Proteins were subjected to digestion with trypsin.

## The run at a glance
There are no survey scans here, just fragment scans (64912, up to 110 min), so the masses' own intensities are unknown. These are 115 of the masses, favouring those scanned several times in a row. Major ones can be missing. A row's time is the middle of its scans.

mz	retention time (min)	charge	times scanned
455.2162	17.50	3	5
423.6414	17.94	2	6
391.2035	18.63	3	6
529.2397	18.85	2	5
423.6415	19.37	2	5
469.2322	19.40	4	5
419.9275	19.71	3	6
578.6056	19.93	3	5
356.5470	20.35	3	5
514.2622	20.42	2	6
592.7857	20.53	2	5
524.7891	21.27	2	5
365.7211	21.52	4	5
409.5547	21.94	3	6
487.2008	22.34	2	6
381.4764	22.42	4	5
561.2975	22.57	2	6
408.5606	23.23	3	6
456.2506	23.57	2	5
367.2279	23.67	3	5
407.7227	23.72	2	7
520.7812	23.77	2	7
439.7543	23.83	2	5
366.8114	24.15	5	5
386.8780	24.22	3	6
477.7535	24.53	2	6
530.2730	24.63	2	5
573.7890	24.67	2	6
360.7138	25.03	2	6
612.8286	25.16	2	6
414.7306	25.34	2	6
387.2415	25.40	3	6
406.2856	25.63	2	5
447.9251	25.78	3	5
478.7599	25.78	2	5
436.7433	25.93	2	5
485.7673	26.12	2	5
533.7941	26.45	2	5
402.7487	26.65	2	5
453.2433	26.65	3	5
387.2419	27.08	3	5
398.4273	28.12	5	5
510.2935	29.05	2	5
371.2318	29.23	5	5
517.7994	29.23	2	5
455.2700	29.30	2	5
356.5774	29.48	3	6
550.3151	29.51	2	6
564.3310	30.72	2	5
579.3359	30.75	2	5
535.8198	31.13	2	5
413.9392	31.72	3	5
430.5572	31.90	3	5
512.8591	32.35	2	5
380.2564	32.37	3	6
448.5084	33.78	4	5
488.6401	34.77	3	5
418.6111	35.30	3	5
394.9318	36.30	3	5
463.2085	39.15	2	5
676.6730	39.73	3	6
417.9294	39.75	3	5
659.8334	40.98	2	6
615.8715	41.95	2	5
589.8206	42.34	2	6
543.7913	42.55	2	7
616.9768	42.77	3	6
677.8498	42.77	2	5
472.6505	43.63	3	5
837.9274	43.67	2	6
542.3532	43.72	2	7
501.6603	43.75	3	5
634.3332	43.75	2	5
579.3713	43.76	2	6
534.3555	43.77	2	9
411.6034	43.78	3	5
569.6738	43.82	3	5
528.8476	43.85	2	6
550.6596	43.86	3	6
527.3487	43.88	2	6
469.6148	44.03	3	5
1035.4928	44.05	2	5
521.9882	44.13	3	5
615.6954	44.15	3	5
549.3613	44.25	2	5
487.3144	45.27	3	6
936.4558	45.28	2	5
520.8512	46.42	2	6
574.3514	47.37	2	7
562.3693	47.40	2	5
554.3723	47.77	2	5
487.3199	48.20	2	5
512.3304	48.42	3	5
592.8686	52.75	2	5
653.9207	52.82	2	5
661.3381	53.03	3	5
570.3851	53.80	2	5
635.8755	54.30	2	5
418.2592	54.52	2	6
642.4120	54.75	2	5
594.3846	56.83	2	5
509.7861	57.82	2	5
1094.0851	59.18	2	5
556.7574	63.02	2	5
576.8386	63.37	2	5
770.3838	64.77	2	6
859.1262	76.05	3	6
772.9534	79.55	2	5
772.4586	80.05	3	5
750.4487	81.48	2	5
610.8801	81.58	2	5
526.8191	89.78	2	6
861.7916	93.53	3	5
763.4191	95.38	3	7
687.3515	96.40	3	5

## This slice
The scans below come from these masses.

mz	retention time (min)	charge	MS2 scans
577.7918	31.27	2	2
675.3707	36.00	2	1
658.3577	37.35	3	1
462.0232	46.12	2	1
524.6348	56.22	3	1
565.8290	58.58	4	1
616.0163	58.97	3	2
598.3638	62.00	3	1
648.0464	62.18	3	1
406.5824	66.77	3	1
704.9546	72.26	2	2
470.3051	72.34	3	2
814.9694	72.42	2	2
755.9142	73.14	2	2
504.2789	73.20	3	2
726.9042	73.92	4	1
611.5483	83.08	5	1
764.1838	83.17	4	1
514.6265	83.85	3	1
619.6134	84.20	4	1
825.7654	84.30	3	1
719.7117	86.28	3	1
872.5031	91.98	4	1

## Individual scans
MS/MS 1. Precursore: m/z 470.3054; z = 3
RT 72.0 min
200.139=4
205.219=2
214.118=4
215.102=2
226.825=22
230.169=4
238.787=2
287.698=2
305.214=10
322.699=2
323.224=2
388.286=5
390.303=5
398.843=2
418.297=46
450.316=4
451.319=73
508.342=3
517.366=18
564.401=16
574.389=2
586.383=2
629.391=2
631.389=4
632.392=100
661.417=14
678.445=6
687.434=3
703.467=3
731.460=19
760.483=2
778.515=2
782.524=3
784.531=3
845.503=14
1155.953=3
Candidate sequences:
  (tmtpro)-LVDVNLK(tmtpro): secure
Fragment annotation:
200.139=4 <unknown>
205.219=2 <unknown>
214.118=4 <int VN>
215.102=2 <int VD>
226.825=22 <unknown>
230.169=4 <unknown>
238.787=2 <unknown>
287.698=2 <unknown>
305.214=10 <whole tag>
322.699=2 <unknown>
323.224=2 <unknown>
388.286=5 <unknown>
390.303=5 <a1>
398.843=2 <unknown>
418.297=46 <b1>
450.316=4 <unknown>
451.319=73 <y1>
508.342=3 <unknown>
517.366=18 <b2>
564.401=16 <y2>
574.389=2 <unknown>
586.383=2 <unknown>
629.391=2 <unknown>
631.389=4 <unknown>
632.392=100 <b3>
661.417=14 <y3-NH3>
678.445=6 <y3>
687.434=3 <unknown>
703.467=3 <a4>
731.460=19 <b4>
760.483=2 <y4-NH3>
778.515=2 <unknown>
782.524=3 <unknown>
784.531=3 <unknown>
845.503=14 <b5>
1155.953=3 <unknown>

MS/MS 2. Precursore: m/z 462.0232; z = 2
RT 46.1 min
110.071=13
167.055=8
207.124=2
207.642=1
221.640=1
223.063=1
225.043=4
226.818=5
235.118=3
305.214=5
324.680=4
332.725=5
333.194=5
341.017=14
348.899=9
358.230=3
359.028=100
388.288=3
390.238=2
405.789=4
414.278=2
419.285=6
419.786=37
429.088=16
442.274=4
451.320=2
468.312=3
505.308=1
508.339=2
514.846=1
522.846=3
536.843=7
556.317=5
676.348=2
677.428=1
Candidate sequences: none found

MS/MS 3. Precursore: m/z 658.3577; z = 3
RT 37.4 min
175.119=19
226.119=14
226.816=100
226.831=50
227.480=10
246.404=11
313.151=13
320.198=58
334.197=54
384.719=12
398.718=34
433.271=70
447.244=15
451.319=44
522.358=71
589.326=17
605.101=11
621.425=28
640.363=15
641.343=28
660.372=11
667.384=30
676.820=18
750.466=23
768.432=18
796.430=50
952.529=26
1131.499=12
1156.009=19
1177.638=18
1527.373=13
Candidate sequences:
  (tmtpro)-QPHEPQSDEVAK(tmtpro): secure
Fragment annotation:
175.119=19 <unknown>
226.119=14 <int PQ>
226.816=100 <unknown>
226.831=50 <unknown>
227.480=10 <unknown>
246.404=11 <unknown>
313.151=13 <int PQS>
320.198=58 <unknown>
334.197=54 <b3^2+>
384.719=12 <unknown>
398.718=34 <b4^2+>
433.271=70 <b1>
447.244=15 <b5^2+>
451.319=44 <y1>
522.358=71 <y2>
589.326=17 <y8^2+>
605.101=11 <unknown>
621.425=28 <y3>
640.363=15 <unknown>
641.343=28 <unknown>
660.372=11 <unknown>
667.384=30 <b3>
676.820=18 <b9^2+>
750.466=23 <y4>
768.432=18 <a4>
796.430=50 <b4>
952.529=26 <y6>
1131.499=12 <unknown>
1156.009=19 <unknown>
1177.638=18 <y8>
1527.373=13 <unknown>

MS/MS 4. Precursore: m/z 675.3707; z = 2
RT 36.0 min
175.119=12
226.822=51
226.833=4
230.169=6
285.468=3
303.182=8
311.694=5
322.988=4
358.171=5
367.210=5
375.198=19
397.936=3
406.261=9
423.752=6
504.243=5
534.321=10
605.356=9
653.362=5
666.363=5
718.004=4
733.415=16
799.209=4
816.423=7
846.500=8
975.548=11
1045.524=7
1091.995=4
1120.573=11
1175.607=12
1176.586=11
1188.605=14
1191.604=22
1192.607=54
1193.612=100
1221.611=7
Candidate sequences:
  (tmtpro)-TQAQLEAER: secure
Fragment annotation:
175.119=12 <y1>
226.822=51 <unknown>
226.833=4 <unknown>
230.169=6 <unknown>
285.468=3 <unknown>
303.182=8 <unknown>
311.694=5 <unknown>
322.988=4 <unknown>
358.171=5 <y3-NH3>
367.210=5 <unknown>
375.198=19 <y3>
397.936=3 <unknown>
406.261=9 <b1>
423.752=6 <unknown>
504.243=5 <y4>
534.321=10 <b2>
605.356=9 <b3>
653.362=5 <unknown>
666.363=5 <parent-H2O^2+>
718.004=4 <unknown>
733.415=16 <b4>
799.209=4 <unknown>
816.423=7 <y7>
846.500=8 <b5>
975.548=11 <b6>
1045.524=7 <unknown>
1091.995=4 <unknown>
1120.573=11 <unknown>
1175.607=12 <b8>
1176.586=11 <unknown>
1188.605=14 <unknown>
1191.604=22 <unknown>
1192.607=54 <unknown>
1193.612=100 <unknown>
1221.611=7 <unknown>

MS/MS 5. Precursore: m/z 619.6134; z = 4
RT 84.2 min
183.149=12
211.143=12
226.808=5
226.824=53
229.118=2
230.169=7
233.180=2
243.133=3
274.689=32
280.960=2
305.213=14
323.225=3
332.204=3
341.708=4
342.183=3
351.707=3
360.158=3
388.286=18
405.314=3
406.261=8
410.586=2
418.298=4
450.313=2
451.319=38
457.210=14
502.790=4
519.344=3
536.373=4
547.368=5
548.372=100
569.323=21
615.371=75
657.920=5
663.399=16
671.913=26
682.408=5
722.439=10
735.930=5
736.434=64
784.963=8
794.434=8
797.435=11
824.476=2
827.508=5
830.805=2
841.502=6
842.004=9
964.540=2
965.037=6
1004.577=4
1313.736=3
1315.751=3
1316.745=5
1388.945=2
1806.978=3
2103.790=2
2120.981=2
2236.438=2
Candidate sequences:
  (tmtpro)-TYLDK(tmtpro)LEPLMDPK(tmtpro): secure
Fragment annotation:
183.149=12 <int PL-CO>
211.143=12 <int PL>
226.808=5 <unknown>
226.824=53 <unknown>
229.118=2 <int LD>
230.169=7 <unknown>
233.180=2 <unknown>
243.133=3 <int LE>
274.689=32 <y2^2+>
280.960=2 <unknown>
305.213=14 <whole tag>
323.225=3 <unknown>
332.204=3 <y3^2+>
341.708=4 <unknown>
342.183=3 <int PLM>
351.707=3 <unknown>
360.158=3 <int LMD>
388.286=18 <unknown>
405.314=3 <unknown>
406.261=8 <b1>
410.586=2 <unknown>
418.298=4 <unknown>
450.313=2 <unknown>
451.319=38 <y1>
457.210=14 <int PLMD>
502.790=4 <y6^2+>
519.344=3 <unknown>
536.373=4 <unknown>
547.368=5 <unknown>
548.372=100 <y2>
569.323=21 <b2>
615.371=75 <b5^2+>
657.920=5 <unknown>
663.399=16 <y3>
671.913=26 <b6^2+>
682.408=5 <b3>
722.439=10 <unknown>
735.930=5 <unknown>
736.434=64 <b7^2+>
784.963=8 <b8^2+>
794.434=8 <y4>
797.435=11 <b4>
824.476=2 <unknown>
827.508=5 <unknown>
830.805=2 <unknown>
841.502=6 <b9^2+>
842.004=9 <b9^2+ iso1>
964.540=2 <b11^2+>
965.037=6 <unknown>
1004.577=4 <y6>
1313.736=3 <unknown>
1315.751=3 <unknown>
1316.745=5 <unknown>
1388.945=2 <unknown>
1806.978=3 <unknown>
2103.790=2 <unknown>
2120.981=2 <unknown>
2236.438=2 <unknown>

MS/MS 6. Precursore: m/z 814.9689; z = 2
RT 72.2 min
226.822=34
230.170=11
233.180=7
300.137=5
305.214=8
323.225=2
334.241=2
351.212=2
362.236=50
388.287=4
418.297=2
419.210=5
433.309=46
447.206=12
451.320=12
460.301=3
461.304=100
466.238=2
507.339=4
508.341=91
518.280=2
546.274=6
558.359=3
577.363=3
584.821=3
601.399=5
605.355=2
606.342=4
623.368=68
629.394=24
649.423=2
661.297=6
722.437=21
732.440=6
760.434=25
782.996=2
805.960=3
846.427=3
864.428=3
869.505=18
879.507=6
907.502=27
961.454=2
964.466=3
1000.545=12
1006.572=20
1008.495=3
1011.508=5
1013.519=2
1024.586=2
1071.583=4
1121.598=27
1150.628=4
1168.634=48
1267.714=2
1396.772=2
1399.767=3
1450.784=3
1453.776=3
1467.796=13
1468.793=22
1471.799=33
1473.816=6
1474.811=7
Candidate sequences:
  (tmtpro)-GVPAMFVN(deam)GK(tmtpro): secure
Fragment annotation:
226.822=34 <unknown>
230.170=11 <unknown>
233.180=7 <unknown>
300.137=5 <int PAM>
305.214=8 <whole tag>
323.225=2 <unknown>
334.241=2 <a1>
351.212=2 <unknown>
362.236=50 <b1>
388.287=4 <unknown>
418.297=2 <unknown>
419.210=5 <unknown>
433.309=46 <a2>
447.206=12 <int PAMF>
451.320=12 <y1>
460.301=3 <unknown>
461.304=100 <b2>
466.238=2 <unknown>
507.339=4 <unknown>
508.341=91 <y2>
518.280=2 <unknown>
546.274=6 <int PAMFV>
558.359=3 <b3>
577.363=3 <unknown>
584.821=3 <y8^2+>
601.399=5 <a4>
605.355=2 <y3-H2O>
606.342=4 <y3-NH3>
623.368=68 <y3>
629.394=24 <b4>
649.423=2 <unknown>
661.297=6 <int PAMFVN(deam)>
722.437=21 <y4>
732.440=6 <a5>
760.434=25 <b5>
782.996=2 <unknown>
805.960=3 <parent-H2O^2+>
846.427=3 <unknown>
864.428=3 <unknown>
869.505=18 <y5>
879.507=6 <a6>
907.502=27 <b6>
961.454=2 <unknown>
964.466=3 <unknown>
1000.545=12 <y6>
1006.572=20 <b7>
1008.495=3 <unknown>
1011.508=5 <unknown>
1013.519=2 <unknown>
1024.586=2 <unknown>
1071.583=4 <y7>
1121.598=27 <b8>
1150.628=4 <unknown>
1168.634=48 <y8>
1267.714=2 <y9>
1396.772=2 <unknown>
1399.767=3 <unknown>
1450.784=3 <unknown>
1453.776=3 <unknown>
1467.796=13 <unknown>
1468.793=22 <unknown>
1471.799=33 <unknown>
1473.816=6 <unknown>
1474.811=7 <unknown>

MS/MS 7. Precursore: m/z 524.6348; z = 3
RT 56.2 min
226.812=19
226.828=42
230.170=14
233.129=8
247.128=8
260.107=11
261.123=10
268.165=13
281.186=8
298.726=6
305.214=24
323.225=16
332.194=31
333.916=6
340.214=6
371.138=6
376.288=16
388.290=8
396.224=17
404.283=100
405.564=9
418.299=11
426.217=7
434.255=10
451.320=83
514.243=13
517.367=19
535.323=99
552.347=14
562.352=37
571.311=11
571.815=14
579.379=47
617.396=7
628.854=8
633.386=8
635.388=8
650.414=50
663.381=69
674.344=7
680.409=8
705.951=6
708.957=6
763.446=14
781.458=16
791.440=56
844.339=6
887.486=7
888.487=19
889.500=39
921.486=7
Candidate sequences:
  (tmtpro)-VMQQMAQK(tmtpro): secure
Fragment annotation:
226.812=19 <unknown>
226.828=42 <unknown>
230.170=14 <unknown>
233.129=8 <unknown>
247.128=8 <unknown>
260.107=11 <int MQ>
261.123=10 <unknown>
268.165=13 <unknown>
281.186=8 <unknown>
298.726=6 <unknown>
305.214=24 <whole tag>
323.225=16 <unknown>
332.194=31 <unknown>
333.916=6 <unknown>
340.214=6 <unknown>
371.138=6 <unknown>
376.288=16 <a1>
388.290=8 <unknown>
396.224=17 <unknown>
404.283=100 <b1>
405.564=9 <unknown>
418.299=11 <unknown>
426.217=7 <unknown>
434.255=10 <unknown>
451.320=83 <y1>
514.243=13 <unknown>
517.367=19 <unknown>
535.323=99 <b2>
552.347=14 <unknown>
562.352=37 <y2-NH3>
571.311=11 <unknown>
571.815=14 <unknown>
579.379=47 <y2>
617.396=7 <unknown>
628.854=8 <unknown>
633.386=8 <y3-NH3>
635.388=8 <a3>
650.414=50 <y3>
663.381=69 <b3>
674.344=7 <unknown>
680.409=8 <unknown>
705.951=6 <unknown>
708.957=6 <unknown>
763.446=14 <y4-H2O>
781.458=16 <y4>
791.440=56 <b4>
844.339=6 <unknown>
887.486=7 <unknown>
888.487=19 <unknown>
889.500=39 <unknown>
921.486=7 <unknown>

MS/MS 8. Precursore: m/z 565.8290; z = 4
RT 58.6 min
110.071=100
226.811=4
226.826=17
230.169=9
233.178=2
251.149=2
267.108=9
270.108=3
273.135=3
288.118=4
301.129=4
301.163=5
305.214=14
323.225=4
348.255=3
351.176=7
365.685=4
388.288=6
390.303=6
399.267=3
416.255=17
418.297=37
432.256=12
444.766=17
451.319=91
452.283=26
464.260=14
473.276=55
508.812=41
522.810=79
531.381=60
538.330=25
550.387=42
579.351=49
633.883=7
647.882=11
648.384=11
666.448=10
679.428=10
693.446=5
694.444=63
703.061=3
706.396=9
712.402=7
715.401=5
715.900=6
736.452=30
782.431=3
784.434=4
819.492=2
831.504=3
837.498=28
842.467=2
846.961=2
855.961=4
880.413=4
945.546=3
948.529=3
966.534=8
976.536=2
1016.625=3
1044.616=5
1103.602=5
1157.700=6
Candidate sequences:
  (tmtpro)-LLYHGGVIHETGEVK(tmtpro): secure
Fragment annotation:
110.071=100 <imm. H>
226.811=4 <unknown>
226.826=17 <unknown>
230.169=9 <unknown>
233.178=2 <unknown>
251.149=2 <int IH>
267.108=9 <int HE>
270.108=3 <int ETG-H2O>
273.135=3 <int YH-CO>
288.118=4 <int ETG>
301.129=4 <int YH>
301.163=5 <unknown>
305.214=14 <whole tag>
323.225=4 <unknown>
348.255=3 <unknown>
351.176=7 <int HGGV>
365.685=4 <unknown>
388.288=6 <unknown>
390.303=6 <a1>
399.267=3 <unknown>
416.255=17 <b4^2+>
418.297=37 <b1>
432.256=12 <b9^3+>
444.766=17 <b5^2+>
451.319=91 <y1>
452.283=26 <unknown>
464.260=14 <unknown>
473.276=55 <b6^2+>
508.812=41 <unknown>
522.810=79 <b7^2+>
531.381=60 <b2>
538.330=25 <unknown>
550.387=42 <y2>
579.351=49 <b8^2+>
633.883=7 <unknown>
647.882=11 <b9^2+>
648.384=11 <b9^2+ iso1>
666.448=10 <a3>
679.428=10 <y3>
693.446=5 <unknown>
694.444=63 <b3>
703.061=3 <unknown>
706.396=9 <y11-H2O^2+>
712.402=7 <b10^2+>
715.401=5 <y11^2+>
715.900=6 <y11^2+ iso1>
736.452=30 <y4>
782.431=3 <b12-H2O^2+>
784.434=4 <unknown>
819.492=2 <y5-H2O>
831.504=3 <b4>
837.498=28 <y5>
842.467=2 <unknown>
846.961=2 <unknown>
855.961=4 <b13^2+>
880.413=4 <unknown>
945.546=3 <b6>
948.529=3 <y6-H2O>
966.534=8 <y6>
976.536=2 <unknown>
1016.625=3 <a7>
1044.616=5 <b7>
1103.602=5 <y7>
1157.700=6 <b8>

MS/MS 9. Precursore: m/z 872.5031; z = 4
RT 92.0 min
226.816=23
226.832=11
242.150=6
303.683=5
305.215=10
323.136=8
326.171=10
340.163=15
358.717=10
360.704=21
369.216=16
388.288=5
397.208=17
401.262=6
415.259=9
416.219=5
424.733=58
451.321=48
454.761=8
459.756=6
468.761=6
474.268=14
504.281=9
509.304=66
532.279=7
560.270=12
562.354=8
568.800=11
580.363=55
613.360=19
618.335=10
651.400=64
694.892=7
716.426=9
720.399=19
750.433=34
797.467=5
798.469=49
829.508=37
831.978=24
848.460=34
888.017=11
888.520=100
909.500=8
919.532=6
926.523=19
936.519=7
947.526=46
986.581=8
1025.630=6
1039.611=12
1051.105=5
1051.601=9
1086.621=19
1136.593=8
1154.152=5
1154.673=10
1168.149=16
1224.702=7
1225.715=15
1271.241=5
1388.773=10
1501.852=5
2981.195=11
Candidate sequences:
  (tmtpro)-GFPNQVPADK(tmtpro)IPVEAYILQFAEK(tmtpro): secure
Fragment annotation:
226.816=23 <unknown>
226.832=11 <unknown>
242.150=6 <int LQ>
303.683=5 <unknown>
305.215=10 <whole tag>
323.136=8 <unknown>
326.171=10 <int PVE>
340.163=15 <int PNQ>
358.717=10 <unknown>
360.704=21 <unknown>
369.216=16 <unknown>
388.288=5 <unknown>
397.208=17 <int PVEA>
401.262=6 <unknown>
415.259=9 <unknown>
416.219=5 <unknown>
424.733=58 <unknown>
451.321=48 <y1>
454.761=8 <y5-H2O^2+>
459.756=6 <unknown>
468.761=6 <unknown>
474.268=14 <unknown>
504.281=9 <unknown>
509.304=66 <b2>
532.279=7 <unknown>
560.270=12 <int PVEAY>
562.354=8 <y2-H2O>
568.800=11 <unknown>
580.363=55 <y2>
613.360=19 <unknown>
618.335=10 <unknown>
651.400=64 <y3>
694.892=7 <unknown>
716.426=9 <int PADK(tmtpro)>
720.399=19 <b4>
750.433=34 <unknown>
797.467=5 <unknown>
798.469=49 <y4>
829.508=37 <int PADK(tmtpro)I>
831.978=24 <b10^2+>
848.460=34 <b5>
888.017=11 <unknown>
888.520=100 <b11^2+>
909.500=8 <y5-NH3>
919.532=6 <a6>
926.523=19 <y5>
936.519=7 <unknown>
947.526=46 <b6>
986.581=8 <b13^2+>
1025.630=6 <unknown>
1039.611=12 <y6>
1051.105=5 <b14^2+>
1051.601=9 <b14^2+ iso1>
1086.621=19 <b15^2+>
1136.593=8 <unknown>
1154.152=5 <unknown>
1154.673=10 <unknown>
1168.149=16 <b16^2+>
1224.702=7 <b17^2+>
1225.715=15 <unknown>
1271.241=5 <unknown>
1388.773=10 <unknown>
1501.852=5 <unknown>
2981.195=11 <unknown>

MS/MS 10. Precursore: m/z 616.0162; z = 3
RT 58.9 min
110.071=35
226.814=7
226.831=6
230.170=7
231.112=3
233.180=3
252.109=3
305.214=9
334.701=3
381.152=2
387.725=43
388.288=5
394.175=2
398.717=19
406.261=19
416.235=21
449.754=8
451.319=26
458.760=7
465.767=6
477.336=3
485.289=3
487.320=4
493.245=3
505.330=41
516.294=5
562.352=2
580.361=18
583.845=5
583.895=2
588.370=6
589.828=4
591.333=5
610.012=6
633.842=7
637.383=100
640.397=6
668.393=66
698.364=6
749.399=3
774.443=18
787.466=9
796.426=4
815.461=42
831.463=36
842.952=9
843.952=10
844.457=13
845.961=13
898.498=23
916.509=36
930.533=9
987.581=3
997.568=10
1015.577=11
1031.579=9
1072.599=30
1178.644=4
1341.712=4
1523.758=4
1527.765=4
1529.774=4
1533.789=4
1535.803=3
Candidate sequences:
  (tmtpro)-TVYFTVGHGEK(tmtpro): secure
Fragment annotation:
110.071=35 <imm. H>
226.814=7 <unknown>
226.831=6 <unknown>
230.170=7 <unknown>
231.112=3 <unknown>
233.180=3 <unknown>
252.109=3 <int GHG>
305.214=9 <whole tag>
334.701=3 <unknown>
381.152=2 <int GHGE>
387.725=43 <y4^2+>
388.288=5 <unknown>
394.175=2 <unknown>
398.717=19 <unknown>
406.261=19 <b1>
416.235=21 <y5^2+>
449.754=8 <unknown>
451.319=26 <y1>
458.760=7 <unknown>
465.767=6 <y6^2+>
477.336=3 <a2>
485.289=3 <unknown>
487.320=4 <b2-H2O>
493.245=3 <unknown>
505.330=41 <b2>
516.294=5 <y7^2+>
562.352=2 <y2-H2O>
580.361=18 <y2>
583.845=5 <unknown>
583.895=2 <unknown>
588.370=6 <unknown>
589.828=4 <y8^2+>
591.333=5 <unknown>
610.012=6 <parent-H2O^3+>
633.842=7 <b9^2+>
637.383=100 <y3>
640.397=6 <a3>
668.393=66 <b3>
698.364=6 <b10^2+>
749.399=3 <unknown>
774.443=18 <y4>
787.466=9 <a4>
796.426=4 <unknown>
815.461=42 <b4>
831.463=36 <y5>
842.952=9 <unknown>
843.952=10 <unknown>
844.457=13 <unknown>
845.961=13 <unknown>
898.498=23 <b5-H2O>
916.509=36 <b5>
930.533=9 <y6>
987.581=3 <a6>
997.568=10 <b6-H2O>
1015.577=11 <b6>
1031.579=9 <y7>
1072.599=30 <b7>
1178.644=4 <y8>
1341.712=4 <y9>
1523.758=4 <unknown>
1527.765=4 <unknown>
1529.774=4 <unknown>
1533.789=4 <unknown>
1535.803=3 <unknown>

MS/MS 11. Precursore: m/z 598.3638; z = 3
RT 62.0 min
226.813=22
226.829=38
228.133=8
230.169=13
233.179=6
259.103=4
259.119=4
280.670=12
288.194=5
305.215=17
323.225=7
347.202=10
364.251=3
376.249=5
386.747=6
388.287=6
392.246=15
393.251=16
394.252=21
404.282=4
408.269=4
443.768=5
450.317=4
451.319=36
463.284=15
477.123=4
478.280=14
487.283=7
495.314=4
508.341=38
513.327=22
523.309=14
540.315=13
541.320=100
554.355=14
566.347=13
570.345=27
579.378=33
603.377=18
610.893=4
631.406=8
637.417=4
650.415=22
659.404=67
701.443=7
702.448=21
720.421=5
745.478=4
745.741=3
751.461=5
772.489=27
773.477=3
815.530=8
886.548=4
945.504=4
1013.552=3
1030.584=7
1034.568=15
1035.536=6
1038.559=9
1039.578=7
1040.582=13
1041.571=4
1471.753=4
Candidate sequences:
  (tmtpro)-GTPVLNSGLAAGK(tmtpro): secure
Fragment annotation:
226.813=22 <unknown>
226.829=38 <unknown>
228.133=8 <unknown>
230.169=13 <unknown>
233.179=6 <unknown>
259.103=4 <int NSG>
259.119=4 <unknown>
280.670=12 <unknown>
288.194=5 <unknown>
305.215=17 <whole tag>
323.225=7 <unknown>
347.202=10 <unknown>
364.251=3 <unknown>
376.249=5 <unknown>
386.747=6 <unknown>
388.287=6 <unknown>
392.246=15 <unknown>
393.251=16 <unknown>
394.252=21 <unknown>
404.282=4 <unknown>
408.269=4 <unknown>
443.768=5 <unknown>
450.317=4 <unknown>
451.319=36 <y1>
463.284=15 <b2>
477.123=4 <unknown>
478.280=14 <unknown>
487.283=7 <unknown>
495.314=4 <unknown>
508.341=38 <y2>
513.327=22 <unknown>
523.309=14 <unknown>
540.315=13 <unknown>
541.320=100 <unknown>
554.355=14 <unknown>
566.347=13 <unknown>
570.345=27 <unknown>
579.378=33 <y3>
603.377=18 <unknown>
610.893=4 <unknown>
631.406=8 <a4>
637.417=4 <unknown>
650.415=22 <y4>
659.404=67 <b4>
701.443=7 <unknown>
702.448=21 <unknown>
720.421=5 <unknown>
745.478=4 <unknown>
745.741=3 <unknown>
751.461=5 <unknown>
772.489=27 <b5>
773.477=3 <unknown>
815.530=8 <unknown>
886.548=4 <unknown>
945.504=4 <unknown>
1013.552=3 <b8-NH3>
1030.584=7 <b8>
1034.568=15 <unknown>
1035.536=6 <unknown>
1038.559=9 <unknown>
1039.578=7 <unknown>
1040.582=13 <unknown>
1041.571=4 <unknown>
1471.753=4 <unknown>
Looks chimeric with: (tmtpro)-QGIVLATGGGSVK(tmtpro) (3+), giving 603.377 = b3, 637.417 = y3, 702.448 = b4, 751.461 = y5, 815.530 = b5

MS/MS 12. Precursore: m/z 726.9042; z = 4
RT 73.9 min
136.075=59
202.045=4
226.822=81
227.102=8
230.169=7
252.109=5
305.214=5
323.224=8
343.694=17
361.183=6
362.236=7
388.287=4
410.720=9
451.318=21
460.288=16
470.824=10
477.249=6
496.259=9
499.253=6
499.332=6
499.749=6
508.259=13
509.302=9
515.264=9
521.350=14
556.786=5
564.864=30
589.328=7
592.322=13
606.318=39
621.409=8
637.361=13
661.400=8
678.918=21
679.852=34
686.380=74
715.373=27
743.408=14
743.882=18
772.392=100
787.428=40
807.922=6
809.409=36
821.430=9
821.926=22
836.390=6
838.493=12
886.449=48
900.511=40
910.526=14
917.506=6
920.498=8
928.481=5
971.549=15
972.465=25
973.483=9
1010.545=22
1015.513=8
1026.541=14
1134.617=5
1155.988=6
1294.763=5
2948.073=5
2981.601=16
Candidate sequences:
  (tmtpro)-GFQN(deam)GYLGSGYVDLSTGK(tmtpro)K(tmtpro): probable
Fragment annotation:
136.075=59 <imm. Y>
202.045=4 <unknown>
226.822=81 <unknown>
227.102=8 <unknown>
230.169=7 <unknown>
252.109=5 <unknown>
305.214=5 <whole tag>
323.224=8 <unknown>
343.694=17 <unknown>
361.183=6 <unknown>
362.236=7 <b1>
388.287=4 <unknown>
410.720=9 <unknown>
451.318=21 <y1>
460.288=16 <unknown>
470.824=10 <y3^2+>
477.249=6 <unknown>
496.259=9 <unknown>
499.253=6 <unknown>
499.332=6 <unknown>
499.749=6 <unknown>
508.259=13 <unknown>
509.302=9 <b2>
515.264=9 <unknown>
521.350=14 <y4^2+>
556.786=5 <unknown>
564.864=30 <y5^2+>
589.328=7 <unknown>
592.322=13 <unknown>
606.318=39 <unknown>
621.409=8 <y6^2+>
637.361=13 <b3>
661.400=8 <unknown>
678.918=21 <y7^2+>
679.852=34 <unknown>
686.380=74 <unknown>
715.373=27 <unknown>
743.408=14 <unknown>
743.882=18 <unknown>
772.392=100 <unknown>
787.428=40 <unknown>
807.922=6 <unknown>
809.409=36 <b5>
821.430=9 <unknown>
821.926=22 <unknown>
836.390=6 <unknown>
838.493=12 <y10^2+>
886.449=48 <unknown>
900.511=40 <unknown>
910.526=14 <y12^2+>
917.506=6 <unknown>
920.498=8 <unknown>
928.481=5 <unknown>
971.549=15 <unknown>
972.465=25 <b6>
973.483=9 <unknown>
1010.545=22 <unknown>
1015.513=8 <unknown>
1026.541=14 <unknown>
1134.617=5 <y16^2+>
1155.988=6 <unknown>
1294.763=5 <unknown>
2948.073=5 <unknown>
2981.601=16 <unknown>

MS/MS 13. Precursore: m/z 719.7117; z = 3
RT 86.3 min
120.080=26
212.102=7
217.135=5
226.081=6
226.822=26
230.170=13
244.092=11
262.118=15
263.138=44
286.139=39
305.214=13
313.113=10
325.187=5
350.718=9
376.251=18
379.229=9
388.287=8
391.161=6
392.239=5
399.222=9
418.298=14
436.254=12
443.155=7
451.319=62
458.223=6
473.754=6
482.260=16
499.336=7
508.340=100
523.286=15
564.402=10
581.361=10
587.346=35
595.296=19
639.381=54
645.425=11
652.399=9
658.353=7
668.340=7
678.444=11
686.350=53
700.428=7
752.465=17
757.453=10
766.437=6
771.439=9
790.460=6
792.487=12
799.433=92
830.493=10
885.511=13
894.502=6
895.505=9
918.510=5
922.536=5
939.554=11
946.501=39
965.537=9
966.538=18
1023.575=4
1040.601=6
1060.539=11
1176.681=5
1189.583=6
Candidate sequences:
  (tmtpro)-MSYLFNESELMGK(tmtpro): secure
Fragment annotation:
120.080=26 <imm. F>
212.102=7 <unknown>
217.135=5 <unknown>
226.081=6 <int NE-H2O>
226.822=26 <unknown>
230.170=13 <unknown>
244.092=11 <int NE>
262.118=15 <int FN>
263.138=44 <unknown>
286.139=39 <unknown>
305.214=13 <whole tag>
313.113=10 <unknown>
325.187=5 <unknown>
350.718=9 <unknown>
376.251=18 <unknown>
379.229=9 <unknown>
388.287=8 <unknown>
391.161=6 <int FNE>
392.239=5 <unknown>
399.222=9 <unknown>
418.298=14 <unknown>
436.254=12 <b1>
443.155=7 <unknown>
451.319=62 <y1>
458.223=6 <unknown>
473.754=6 <unknown>
482.260=16 <unknown>
499.336=7 <unknown>
508.340=100 <y2>
523.286=15 <b2>
564.402=10 <unknown>
581.361=10 <unknown>
587.346=35 <unknown>
595.296=19 <unknown>
639.381=54 <y3>
645.425=11 <unknown>
652.399=9 <unknown>
658.353=7 <a3>
668.340=7 <b3-H2O>
678.444=11 <unknown>
686.350=53 <b3>
700.428=7 <unknown>
752.465=17 <y4>
757.453=10 <unknown>
766.437=6 <unknown>
771.439=9 <a4>
790.460=6 <unknown>
792.487=12 <unknown>
799.433=92 <b4>
830.493=10 <unknown>
885.511=13 <unknown>
894.502=6 <unknown>
895.505=9 <unknown>
918.510=5 <a5>
922.536=5 <unknown>
939.554=11 <unknown>
946.501=39 <b5>
965.537=9 <unknown>
966.538=18 <unknown>
1023.575=4 <unknown>
1040.601=6 <unknown>
1060.539=11 <b6>
1176.681=5 <unknown>
1189.583=6 <b7>

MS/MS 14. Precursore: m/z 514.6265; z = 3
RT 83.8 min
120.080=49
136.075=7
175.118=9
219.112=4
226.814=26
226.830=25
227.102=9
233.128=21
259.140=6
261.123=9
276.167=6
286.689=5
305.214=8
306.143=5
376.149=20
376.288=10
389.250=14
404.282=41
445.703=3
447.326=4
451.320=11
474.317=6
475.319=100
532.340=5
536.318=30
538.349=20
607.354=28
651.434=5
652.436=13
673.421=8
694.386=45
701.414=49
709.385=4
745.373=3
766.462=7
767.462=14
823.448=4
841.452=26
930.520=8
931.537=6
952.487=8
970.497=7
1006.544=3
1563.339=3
Candidate sequences:
  (tmtpro)-VAPEFSAFLTR: secure
Fragment annotation:
120.080=49 <imm. F>
136.075=7 <unknown>
175.118=9 <y1>
219.112=4 <int AF>
226.814=26 <unknown>
226.830=25 <unknown>
227.102=9 <int PE>
233.128=21 <unknown>
259.140=6 <y2-NH3>
261.123=9 <unknown>
276.167=6 <y2>
286.689=5 <unknown>
305.214=8 <whole tag>
306.143=5 <int FSA>
376.149=20 <unknown>
376.288=10 <a1>
389.250=14 <y3>
404.282=41 <b1>
445.703=3 <unknown>
447.326=4 <a2>
451.320=11 <unknown>
474.317=6 <unknown>
475.319=100 <b2>
532.340=5 <unknown>
536.318=30 <y4>
538.349=20 <unknown>
607.354=28 <y5>
651.434=5 <unknown>
652.436=13 <unknown>
673.421=8 <a4>
694.386=45 <y6>
701.414=49 <b4>
709.385=4 <unknown>
745.373=3 <unknown>
766.462=7 <unknown>
767.462=14 <unknown>
823.448=4 <y7-H2O>
841.452=26 <y7>
930.520=8 <unknown>
931.537=6 <unknown>
952.487=8 <y8-H2O>
970.497=7 <y8>
1006.544=3 <b7>
1563.339=3 <unknown>

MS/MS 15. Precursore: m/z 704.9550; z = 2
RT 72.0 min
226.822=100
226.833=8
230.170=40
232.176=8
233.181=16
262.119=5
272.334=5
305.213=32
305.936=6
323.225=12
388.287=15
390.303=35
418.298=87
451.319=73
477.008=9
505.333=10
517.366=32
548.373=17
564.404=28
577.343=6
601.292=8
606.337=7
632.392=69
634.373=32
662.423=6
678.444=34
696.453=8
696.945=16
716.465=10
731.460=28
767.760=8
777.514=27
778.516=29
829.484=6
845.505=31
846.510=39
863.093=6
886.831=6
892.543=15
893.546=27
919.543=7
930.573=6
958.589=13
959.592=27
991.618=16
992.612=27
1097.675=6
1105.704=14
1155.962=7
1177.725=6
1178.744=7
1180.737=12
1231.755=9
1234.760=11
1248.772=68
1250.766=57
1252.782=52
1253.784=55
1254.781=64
Same neutral mass as scan 1, at another charge and at about the same time. The peaks in common include scan 1's b1, b2, b3, b4, b5, y1, y2 and y3.
Candidate sequences:
  (tmtpro)-LVDVNLK(tmtpro): secure
Fragment annotation:
226.822=100 <unknown>
226.833=8 <unknown>
230.170=40 <unknown>
232.176=8 <unknown>
233.181=16 <unknown>
262.119=5 <unknown>
272.334=5 <unknown>
305.213=32 <whole tag>
305.936=6 <unknown>
323.225=12 <unknown>
388.287=15 <unknown>
390.303=35 <a1>
418.298=87 <b1>
451.319=73 <y1>
477.008=9 <unknown>
505.333=10 <unknown>
517.366=32 <b2>
548.373=17 <unknown>
564.404=28 <y2>
577.343=6 <unknown>
601.292=8 <unknown>
606.337=7 <unknown>
632.392=69 <b3>
634.373=32 <unknown>
662.423=6 <unknown>
678.444=34 <y3>
696.453=8 <unknown>
696.945=16 <unknown>
716.465=10 <unknown>
731.460=28 <b4>
767.760=8 <unknown>
777.514=27 <y4>
778.516=29 <unknown>
829.484=6 <unknown>
845.505=31 <b5>
846.510=39 <unknown>
863.093=6 <unknown>
886.831=6 <unknown>
892.543=15 <y5>
893.546=27 <unknown>
919.543=7 <unknown>
930.573=6 <unknown>
958.589=13 <b6>
959.592=27 <unknown>
991.618=16 <y6>
992.612=27 <unknown>
1097.675=6 <unknown>
1105.704=14 <unknown>
1155.962=7 <unknown>
1177.725=6 <unknown>
1178.744=7 <unknown>
1180.737=12 <unknown>
1231.755=9 <unknown>
1234.760=11 <unknown>
1248.772=68 <unknown>
1250.766=57 <unknown>
1252.782=52 <unknown>
1253.784=55 <unknown>
1254.781=64 <unknown>

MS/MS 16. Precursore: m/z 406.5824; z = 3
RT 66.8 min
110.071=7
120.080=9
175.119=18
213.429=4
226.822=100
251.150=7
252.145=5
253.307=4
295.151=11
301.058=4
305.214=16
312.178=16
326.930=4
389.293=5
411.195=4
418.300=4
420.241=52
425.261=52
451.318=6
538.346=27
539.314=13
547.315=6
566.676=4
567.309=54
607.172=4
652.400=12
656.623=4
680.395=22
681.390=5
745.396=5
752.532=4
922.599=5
Candidate sequences:
  (tmtpro)-DFLILHR: probable
Fragment annotation:
110.071=7 <imm. H>
120.080=9 <imm. F>
175.119=18 <y1>
213.429=4 <unknown>
226.822=100 <unknown>
251.150=7 <int LH>
252.145=5 <unknown>
253.307=4 <unknown>
295.151=11 <y2-NH3>
301.058=4 <unknown>
305.214=16 <whole tag>
312.178=16 <y2>
326.930=4 <unknown>
389.293=5 <unknown>
411.195=4 <unknown>
418.300=4 <unknown>
420.241=52 <b1>
425.261=52 <y3>
451.318=6 <unknown>
538.346=27 <y4>
539.314=13 <a2>
547.315=6 <unknown>
566.676=4 <unknown>
567.309=54 <b2>
607.172=4 <unknown>
652.400=12 <a3>
656.623=4 <unknown>
680.395=22 <b3>
681.390=5 <unknown>
745.396=5 <unknown>
752.532=4 <unknown>
922.599=5 <unknown>

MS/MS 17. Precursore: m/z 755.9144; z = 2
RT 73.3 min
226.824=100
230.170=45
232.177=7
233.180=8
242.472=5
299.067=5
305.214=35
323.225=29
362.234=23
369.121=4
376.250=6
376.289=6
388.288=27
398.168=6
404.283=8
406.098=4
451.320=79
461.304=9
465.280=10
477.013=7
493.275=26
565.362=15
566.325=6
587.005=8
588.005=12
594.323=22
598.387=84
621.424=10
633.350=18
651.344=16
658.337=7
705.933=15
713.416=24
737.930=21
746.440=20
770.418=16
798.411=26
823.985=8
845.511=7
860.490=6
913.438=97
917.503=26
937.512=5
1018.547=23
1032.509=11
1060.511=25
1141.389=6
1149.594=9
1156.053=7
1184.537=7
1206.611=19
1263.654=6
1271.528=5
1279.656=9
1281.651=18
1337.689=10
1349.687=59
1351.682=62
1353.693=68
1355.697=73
Candidate sequences:
  (tmtpro)-GMTGFDFK(tmtpro): secure
Fragment annotation:
226.824=100 <unknown>
230.170=45 <unknown>
232.177=7 <unknown>
233.180=8 <unknown>
242.472=5 <unknown>
299.067=5 <unknown>
305.214=35 <whole tag>
323.225=29 <unknown>
362.234=23 <b1>
369.121=4 <unknown>
376.250=6 <unknown>
376.289=6 <unknown>
388.288=27 <unknown>
398.168=6 <unknown>
404.283=8 <unknown>
406.098=4 <unknown>
451.320=79 <y1>
461.304=9 <unknown>
465.280=10 <a2>
477.013=7 <unknown>
493.275=26 <b2>
565.362=15 <unknown>
566.325=6 <a3>
587.005=8 <unknown>
588.005=12 <unknown>
594.323=22 <b3>
598.387=84 <y2>
621.424=10 <unknown>
633.350=18 <unknown>
651.344=16 <b4>
658.337=7 <unknown>
705.933=15 <unknown>
713.416=24 <y3>
737.930=21 <unknown>
746.440=20 <unknown>
770.418=16 <a5>
798.411=26 <b5>
823.985=8 <unknown>
845.511=7 <unknown>
860.490=6 <y4>
913.438=97 <b6>
917.503=26 <y5>
937.512=5 <unknown>
1018.547=23 <y6>
1032.509=11 <a7>
1060.511=25 <b7>
1141.389=6 <unknown>
1149.594=9 <y7>
1156.053=7 <unknown>
1184.537=7 <unknown>
1206.611=19 <unknown>
1263.654=6 <unknown>
1271.528=5 <unknown>
1279.656=9 <unknown>
1281.651=18 <unknown>
1337.689=10 <unknown>
1349.687=59 <unknown>
1351.682=62 <unknown>
1353.693=68 <unknown>
1355.697=73 <unknown>

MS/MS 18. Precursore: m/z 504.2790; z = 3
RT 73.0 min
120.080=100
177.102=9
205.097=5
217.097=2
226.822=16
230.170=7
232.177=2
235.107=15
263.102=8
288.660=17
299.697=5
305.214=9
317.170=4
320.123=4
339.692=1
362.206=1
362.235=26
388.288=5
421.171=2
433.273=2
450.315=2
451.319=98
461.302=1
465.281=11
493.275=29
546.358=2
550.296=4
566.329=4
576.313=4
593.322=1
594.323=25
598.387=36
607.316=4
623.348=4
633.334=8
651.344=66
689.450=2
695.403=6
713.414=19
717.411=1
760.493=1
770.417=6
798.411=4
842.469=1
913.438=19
The same neutral mass as scan 17, in a different charge state and at about the same time. The peaks in common include that scan's b2, b3, b4, b5, b6, y1, y2 and y3.
Candidate sequences:
  (tmtpro)-GMTGFDFK(tmtpro): secure
Fragment annotation:
120.080=100 <imm. F>
177.102=9 <int GF-CO>
205.097=5 <int GF>
217.097=2 <unknown>
226.822=16 <unknown>
230.170=7 <unknown>
232.177=2 <unknown>
235.107=15 <int FD-CO>
263.102=8 <int FD>
288.660=17 <unknown>
299.697=5 <y2^2+>
305.214=9 <whole tag>
317.170=4 <unknown>
320.123=4 <int GFD>
339.692=1 <unknown>
362.206=1 <unknown>
362.235=26 <b1>
388.288=5 <unknown>
421.171=2 <int TGFD>
433.273=2 <unknown>
450.315=2 <unknown>
451.319=98 <y1>
461.302=1 <unknown>
465.281=11 <a2>
493.275=29 <b2>
546.358=2 <unknown>
550.296=4 <unknown>
566.329=4 <a3>
576.313=4 <b3-H2O>
593.322=1 <unknown>
594.323=25 <b3>
598.387=36 <y2>
607.316=4 <unknown>
623.348=4 <a4>
633.334=8 <b4-H2O>
651.344=66 <b4>
689.450=2 <unknown>
695.403=6 <y3-H2O>
713.414=19 <y3>
717.411=1 <unknown>
760.493=1 <unknown>
770.417=6 <a5>
798.411=4 <b5>
842.469=1 <y4-H2O>
913.438=19 <b6>

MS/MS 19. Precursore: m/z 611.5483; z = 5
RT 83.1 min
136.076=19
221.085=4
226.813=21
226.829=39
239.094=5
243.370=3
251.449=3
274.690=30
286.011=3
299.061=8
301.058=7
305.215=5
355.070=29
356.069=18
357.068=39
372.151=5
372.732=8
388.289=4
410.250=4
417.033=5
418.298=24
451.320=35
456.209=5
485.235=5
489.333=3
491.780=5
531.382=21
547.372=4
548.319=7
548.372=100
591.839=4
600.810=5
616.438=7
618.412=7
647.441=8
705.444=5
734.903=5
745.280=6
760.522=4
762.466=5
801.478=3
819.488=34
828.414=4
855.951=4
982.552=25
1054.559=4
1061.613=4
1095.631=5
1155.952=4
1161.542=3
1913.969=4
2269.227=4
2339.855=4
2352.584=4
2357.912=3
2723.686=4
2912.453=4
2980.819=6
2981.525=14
Candidate sequences:
  (tmtpro)-IISSGGYISANTGNAVDANAILVPK(tmtpro): secure
Fragment annotation:
136.076=19 <imm. Y>
221.085=4 <unknown>
226.813=21 <unknown>
226.829=39 <unknown>
239.094=5 <unknown>
243.370=3 <unknown>
251.449=3 <unknown>
274.690=30 <y2^2+>
286.011=3 <unknown>
299.061=8 <unknown>
301.058=7 <unknown>
305.215=5 <whole tag>
355.070=29 <unknown>
356.069=18 <unknown>
357.068=39 <unknown>
372.151=5 <int DANA>
372.732=8 <unknown>
388.289=4 <unknown>
410.250=4 <unknown>
417.033=5 <unknown>
418.298=24 <b1>
451.320=35 <y1>
456.209=5 <unknown>
485.235=5 <unknown>
489.333=3 <unknown>
491.780=5 <unknown>
531.382=21 <b2>
547.372=4 <unknown>
548.319=7 <unknown>
548.372=100 <y2>
591.839=4 <unknown>
600.810=5 <unknown>
616.438=7 <unknown>
618.412=7 <b3>
647.441=8 <y3>
705.444=5 <b4>
734.903=5 <unknown>
745.280=6 <unknown>
760.522=4 <y4>
762.466=5 <b5>
801.478=3 <b6-H2O>
819.488=34 <b6>
828.414=4 <unknown>
855.951=4 <unknown>
982.552=25 <b7>
1054.559=4 <unknown>
1061.613=4 <unknown>
1095.631=5 <b8>
1155.952=4 <unknown>
1161.542=3 <unknown>
1913.969=4 <unknown>
2269.227=4 <unknown>
2339.855=4 <unknown>
2352.584=4 <unknown>
2357.912=3 <unknown>
2723.686=4 <unknown>
2912.453=4 <unknown>
2980.819=6 <unknown>
2981.525=14 <unknown>

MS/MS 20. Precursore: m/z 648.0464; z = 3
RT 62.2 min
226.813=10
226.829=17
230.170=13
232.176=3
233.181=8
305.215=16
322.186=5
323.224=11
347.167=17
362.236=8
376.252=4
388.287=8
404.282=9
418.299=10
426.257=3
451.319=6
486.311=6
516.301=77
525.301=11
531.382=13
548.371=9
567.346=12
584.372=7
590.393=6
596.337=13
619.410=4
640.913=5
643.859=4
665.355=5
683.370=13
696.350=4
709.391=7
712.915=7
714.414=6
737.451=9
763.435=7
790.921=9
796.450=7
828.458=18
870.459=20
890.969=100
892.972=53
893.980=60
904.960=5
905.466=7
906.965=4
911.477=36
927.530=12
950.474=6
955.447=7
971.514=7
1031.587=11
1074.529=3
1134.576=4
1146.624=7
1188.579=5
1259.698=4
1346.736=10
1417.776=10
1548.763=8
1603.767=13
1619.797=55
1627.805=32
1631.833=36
Candidate sequences:
  (tmtpro)-AK(tmtpro)YPVLLSN(deam)GDR: uncertain
Fragment annotation:
226.813=10 <unknown>
226.829=17 <unknown>
230.170=13 <unknown>
232.176=3 <unknown>
233.181=8 <unknown>
305.215=16 <whole tag>
322.186=5 <unknown>
323.224=11 <unknown>
347.167=17 <y3>
362.236=8 <unknown>
376.252=4 <b1>
388.287=8 <unknown>
404.282=9 <unknown>
418.299=10 <unknown>
426.257=3 <unknown>
451.319=6 <unknown>
486.311=6 <b3^2+>
516.301=77 <unknown>
525.301=11 <unknown>
531.382=13 <unknown>
548.371=9 <unknown>
567.346=12 <unknown>
584.372=7 <b5^2+>
590.393=6 <unknown>
596.337=13 <unknown>
619.410=4 <unknown>
640.913=5 <b6^2+>
643.859=4 <unknown>
665.355=5 <unknown>
683.370=13 <unknown>
696.350=4 <unknown>
709.391=7 <unknown>
712.915=7 <unknown>
714.414=6 <unknown>
737.451=9 <unknown>
763.435=7 <unknown>
790.921=9 <unknown>
796.450=7 <unknown>
828.458=18 <unknown>
870.459=20 <unknown>
890.969=100 <unknown>
892.972=53 <unknown>
893.980=60 <unknown>
904.960=5 <unknown>
905.466=7 <unknown>
906.965=4 <unknown>
911.477=36 <unknown>
927.530=12 <unknown>
950.474=6 <unknown>
955.447=7 <unknown>
971.514=7 <y9>
1031.587=11 <unknown>
1074.529=3 <unknown>
1134.576=4 <y10>
1146.624=7 <unknown>
1188.579=5 <unknown>
1259.698=4 <unknown>
1346.736=10 <unknown>
1417.776=10 <unknown>
1548.763=8 <unknown>
1603.767=13 <unknown>
1619.797=55 <unknown>
1627.805=32 <unknown>
1631.833=36 <unknown>

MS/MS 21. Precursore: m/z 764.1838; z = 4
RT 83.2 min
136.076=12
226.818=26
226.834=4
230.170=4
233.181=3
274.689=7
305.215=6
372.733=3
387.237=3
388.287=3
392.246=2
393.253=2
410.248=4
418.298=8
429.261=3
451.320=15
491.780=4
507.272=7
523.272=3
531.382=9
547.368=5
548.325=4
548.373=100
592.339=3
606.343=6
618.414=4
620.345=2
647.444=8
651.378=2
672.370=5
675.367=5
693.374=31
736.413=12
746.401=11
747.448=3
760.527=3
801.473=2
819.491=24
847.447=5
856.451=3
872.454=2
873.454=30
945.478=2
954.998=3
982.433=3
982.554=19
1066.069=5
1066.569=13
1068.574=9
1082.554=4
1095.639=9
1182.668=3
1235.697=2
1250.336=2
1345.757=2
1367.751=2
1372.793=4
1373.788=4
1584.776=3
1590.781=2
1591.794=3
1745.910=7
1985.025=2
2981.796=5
The same neutral mass as scan 19, in a different charge state and at about the same time. Shared peaks include that scan's b6, b7, b8, y1, y2, y2^2+, y3 and y4.
Candidate sequences:
  (tmtpro)-IISSGGYISANTGNAVDANAILVPK(tmtpro): secure
Fragment annotation:
136.076=12 <imm. Y>
226.818=26 <unknown>
226.834=4 <unknown>
230.170=4 <unknown>
233.181=3 <unknown>
274.689=7 <y2^2+>
305.215=6 <whole tag>
372.733=3 <unknown>
387.237=3 <unknown>
388.287=3 <unknown>
392.246=2 <unknown>
393.253=2 <unknown>
410.248=4 <unknown>
418.298=8 <b1>
429.261=3 <unknown>
451.320=15 <y1>
491.780=4 <unknown>
507.272=7 <unknown>
523.272=3 <unknown>
531.382=9 <b2>
547.368=5 <unknown>
548.325=4 <unknown>
548.373=100 <y2>
592.339=3 <unknown>
606.343=6 <unknown>
618.414=4 <b3>
620.345=2 <unknown>
647.444=8 <y3>
651.378=2 <unknown>
672.370=5 <unknown>
675.367=5 <unknown>
693.374=31 <unknown>
736.413=12 <unknown>
746.401=11 <unknown>
747.448=3 <unknown>
760.527=3 <y4>
801.473=2 <b6-H2O>
819.491=24 <b6>
847.447=5 <unknown>
856.451=3 <unknown>
872.454=2 <unknown>
873.454=30 <unknown>
945.478=2 <unknown>
954.998=3 <unknown>
982.433=3 <unknown>
982.554=19 <b7>
1066.069=5 <unknown>
1066.569=13 <unknown>
1068.574=9 <unknown>
1082.554=4 <unknown>
1095.639=9 <b8>
1182.668=3 <b9>
1235.697=2 <b10-H2O>
1250.336=2 <unknown>
1345.757=2 <unknown>
1367.751=2 <b11>
1372.793=4 <unknown>
1373.788=4 <unknown>
1584.776=3 <unknown>
1590.781=2 <unknown>
1591.794=3 <unknown>
1745.910=7 <unknown>
1985.025=2 <unknown>
2981.796=5 <unknown>

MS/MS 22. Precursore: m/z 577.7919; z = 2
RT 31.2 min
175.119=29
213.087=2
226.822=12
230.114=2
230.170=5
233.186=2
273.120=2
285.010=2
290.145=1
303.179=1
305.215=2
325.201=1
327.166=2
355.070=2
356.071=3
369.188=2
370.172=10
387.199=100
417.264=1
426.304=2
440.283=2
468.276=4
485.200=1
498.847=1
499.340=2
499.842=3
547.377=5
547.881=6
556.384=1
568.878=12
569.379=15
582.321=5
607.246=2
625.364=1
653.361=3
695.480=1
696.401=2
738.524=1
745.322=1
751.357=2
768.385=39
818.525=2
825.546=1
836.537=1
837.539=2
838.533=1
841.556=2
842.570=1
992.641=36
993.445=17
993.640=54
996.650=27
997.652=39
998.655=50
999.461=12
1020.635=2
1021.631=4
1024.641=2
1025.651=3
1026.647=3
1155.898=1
Candidate sequences:
  (tmtpro)-YNADPDR: secure
Fragment annotation:
175.119=29 <y1>
213.087=2 <unknown>
226.822=12 <unknown>
230.114=2 <unknown>
230.170=5 <unknown>
233.186=2 <unknown>
273.120=2 <y2-NH3>
285.010=2 <unknown>
290.145=1 <y2>
303.179=1 <unknown>
305.215=2 <whole tag>
325.201=1 <unknown>
327.166=2 <unknown>
355.070=2 <unknown>
356.071=3 <unknown>
369.188=2 <y3-H2O>
370.172=10 <y3-NH3>
387.199=100 <y3>
417.264=1 <unknown>
426.304=2 <unknown>
440.283=2 <a1>
468.276=4 <b1>
485.200=1 <y4-NH3>
498.847=1 <unknown>
499.340=2 <unknown>
499.842=3 <unknown>
547.377=5 <unknown>
547.881=6 <unknown>
556.384=1 <unknown>
568.878=12 <unknown>
569.379=15 <unknown>
582.321=5 <b2>
607.246=2 <unknown>
625.364=1 <a3>
653.361=3 <b3>
695.480=1 <unknown>
696.401=2 <unknown>
738.524=1 <unknown>
745.322=1 <unknown>
751.357=2 <b4-NH3>
768.385=39 <b4>
818.525=2 <unknown>
825.546=1 <unknown>
836.537=1 <unknown>
837.539=2 <unknown>
838.533=1 <unknown>
841.556=2 <unknown>
842.570=1 <unknown>
992.641=36 <unknown>
993.445=17 <unknown>
993.640=54 <unknown>
996.650=27 <unknown>
997.652=39 <unknown>
998.655=50 <unknown>
999.461=12 <unknown>
1020.635=2 <unknown>
1021.631=4 <unknown>
1024.641=2 <unknown>
1025.651=3 <unknown>
1026.647=3 <unknown>
1155.898=1 <unknown>

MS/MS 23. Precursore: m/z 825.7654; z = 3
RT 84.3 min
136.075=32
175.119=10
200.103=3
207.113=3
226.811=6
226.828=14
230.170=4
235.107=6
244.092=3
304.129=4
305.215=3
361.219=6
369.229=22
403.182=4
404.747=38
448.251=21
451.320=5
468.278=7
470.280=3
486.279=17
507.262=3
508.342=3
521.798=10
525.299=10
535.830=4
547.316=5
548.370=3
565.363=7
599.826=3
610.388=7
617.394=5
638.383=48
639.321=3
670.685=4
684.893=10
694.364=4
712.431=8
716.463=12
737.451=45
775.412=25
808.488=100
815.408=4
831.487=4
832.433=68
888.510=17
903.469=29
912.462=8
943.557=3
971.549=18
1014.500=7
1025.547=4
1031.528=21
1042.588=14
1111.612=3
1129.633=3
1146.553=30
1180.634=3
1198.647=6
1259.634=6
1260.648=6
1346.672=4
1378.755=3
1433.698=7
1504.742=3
Candidate sequences:
  (tmtpro)-YGIVAYASSLDQAGPMVSSVR: secure
Fragment annotation:
136.075=32 <imm. Y>
175.119=10 <y1>
200.103=3 <int QA>
207.113=3 <int AY-CO>
226.811=6 <unknown>
226.828=14 <unknown>
230.170=4 <unknown>
235.107=6 <int AY>
244.092=3 <int DQ>
304.129=4 <unknown>
305.215=3 <whole tag>
361.219=6 <y3>
369.229=22 <unknown>
403.182=4 <int SSLD>
404.747=38 <unknown>
448.251=21 <y4>
451.320=5 <unknown>
468.278=7 <b1>
470.280=3 <unknown>
486.279=17 <unknown>
507.262=3 <y10-H2O^2+>
508.342=3 <unknown>
521.798=10 <unknown>
525.299=10 <b2>
535.830=4 <unknown>
547.316=5 <y5>
548.370=3 <unknown>
565.363=7 <unknown>
599.826=3 <unknown>
610.388=7 <a3>
617.394=5 <unknown>
638.383=48 <b3>
639.321=3 <unknown>
670.685=4 <unknown>
684.893=10 <unknown>
694.364=4 <unknown>
712.431=8 <unknown>
716.463=12 <unknown>
737.451=45 <b4>
775.412=25 <y7>
808.488=100 <b5>
815.408=4 <y8-NH3>
831.487=4 <unknown>
832.433=68 <y8>
888.510=17 <unknown>
903.469=29 <y9>
912.462=8 <unknown>
943.557=3 <a6>
971.549=18 <b6>
1014.500=7 <y10-NH3>
1025.547=4 <unknown>
1031.528=21 <y10>
1042.588=14 <b7>
1111.612=3 <b8-H2O>
1129.633=3 <unknown>
1146.553=30 <y11>
1180.634=3 <unknown>
1198.647=6 <b9-H2O>
1259.634=6 <y12>
1260.648=6 <y12 iso1>
1346.672=4 <y13>
1378.755=3 <unknown>
1433.698=7 <y14>
1504.742=3 <y15>

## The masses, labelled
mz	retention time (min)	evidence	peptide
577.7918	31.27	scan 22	(tmtpro)-YNADPDR
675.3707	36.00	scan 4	(tmtpro)-TQAQLEAER
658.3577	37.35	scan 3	(tmtpro)-QPHEPQSDEVAK(tmtpro)
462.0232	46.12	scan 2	unassigned
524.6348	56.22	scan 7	(tmtpro)-VMQQMAQK(tmtpro)
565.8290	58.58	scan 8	(tmtpro)-LLYHGGVIHETGEVK(tmtpro)
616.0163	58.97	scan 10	(tmtpro)-TVYFTVGHGEK(tmtpro)
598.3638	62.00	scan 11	(tmtpro)-GTPVLNSGLAAGK(tmtpro)
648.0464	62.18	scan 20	(tmtpro)-AK(tmtpro)YPVLLSN(deam)GDR (uncertain)
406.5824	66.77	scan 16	(tmtpro)-DFLILHR
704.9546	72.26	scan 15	(tmtpro)-LVDVNLK(tmtpro)
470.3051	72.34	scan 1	(tmtpro)-LVDVNLK(tmtpro)
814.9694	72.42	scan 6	(tmtpro)-GVPAMFVN(deam)GK(tmtpro)
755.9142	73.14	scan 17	(tmtpro)-GMTGFDFK(tmtpro)
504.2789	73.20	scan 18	(tmtpro)-GMTGFDFK(tmtpro)
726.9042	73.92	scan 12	(tmtpro)-GFQN(deam)GYLGSGYVDLSTGK(tmtpro)K(tmtpro)
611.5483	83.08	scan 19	(tmtpro)-IISSGGYISANTGNAVDANAILVPK(tmtpro)
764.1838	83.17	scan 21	(tmtpro)-IISSGGYISANTGNAVDANAILVPK(tmtpro)
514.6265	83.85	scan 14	(tmtpro)-VAPEFSAFLTR
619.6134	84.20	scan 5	(tmtpro)-TYLDK(tmtpro)LEPLMDPK(tmtpro)
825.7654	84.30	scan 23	(tmtpro)-YGIVAYASSLDQAGPMVSSVR
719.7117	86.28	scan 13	(tmtpro)-MSYLFNESELMGK(tmtpro)
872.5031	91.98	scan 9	(tmtpro)-GFPNQVPADK(tmtpro)IPVEAYILQFAEK(tmtpro)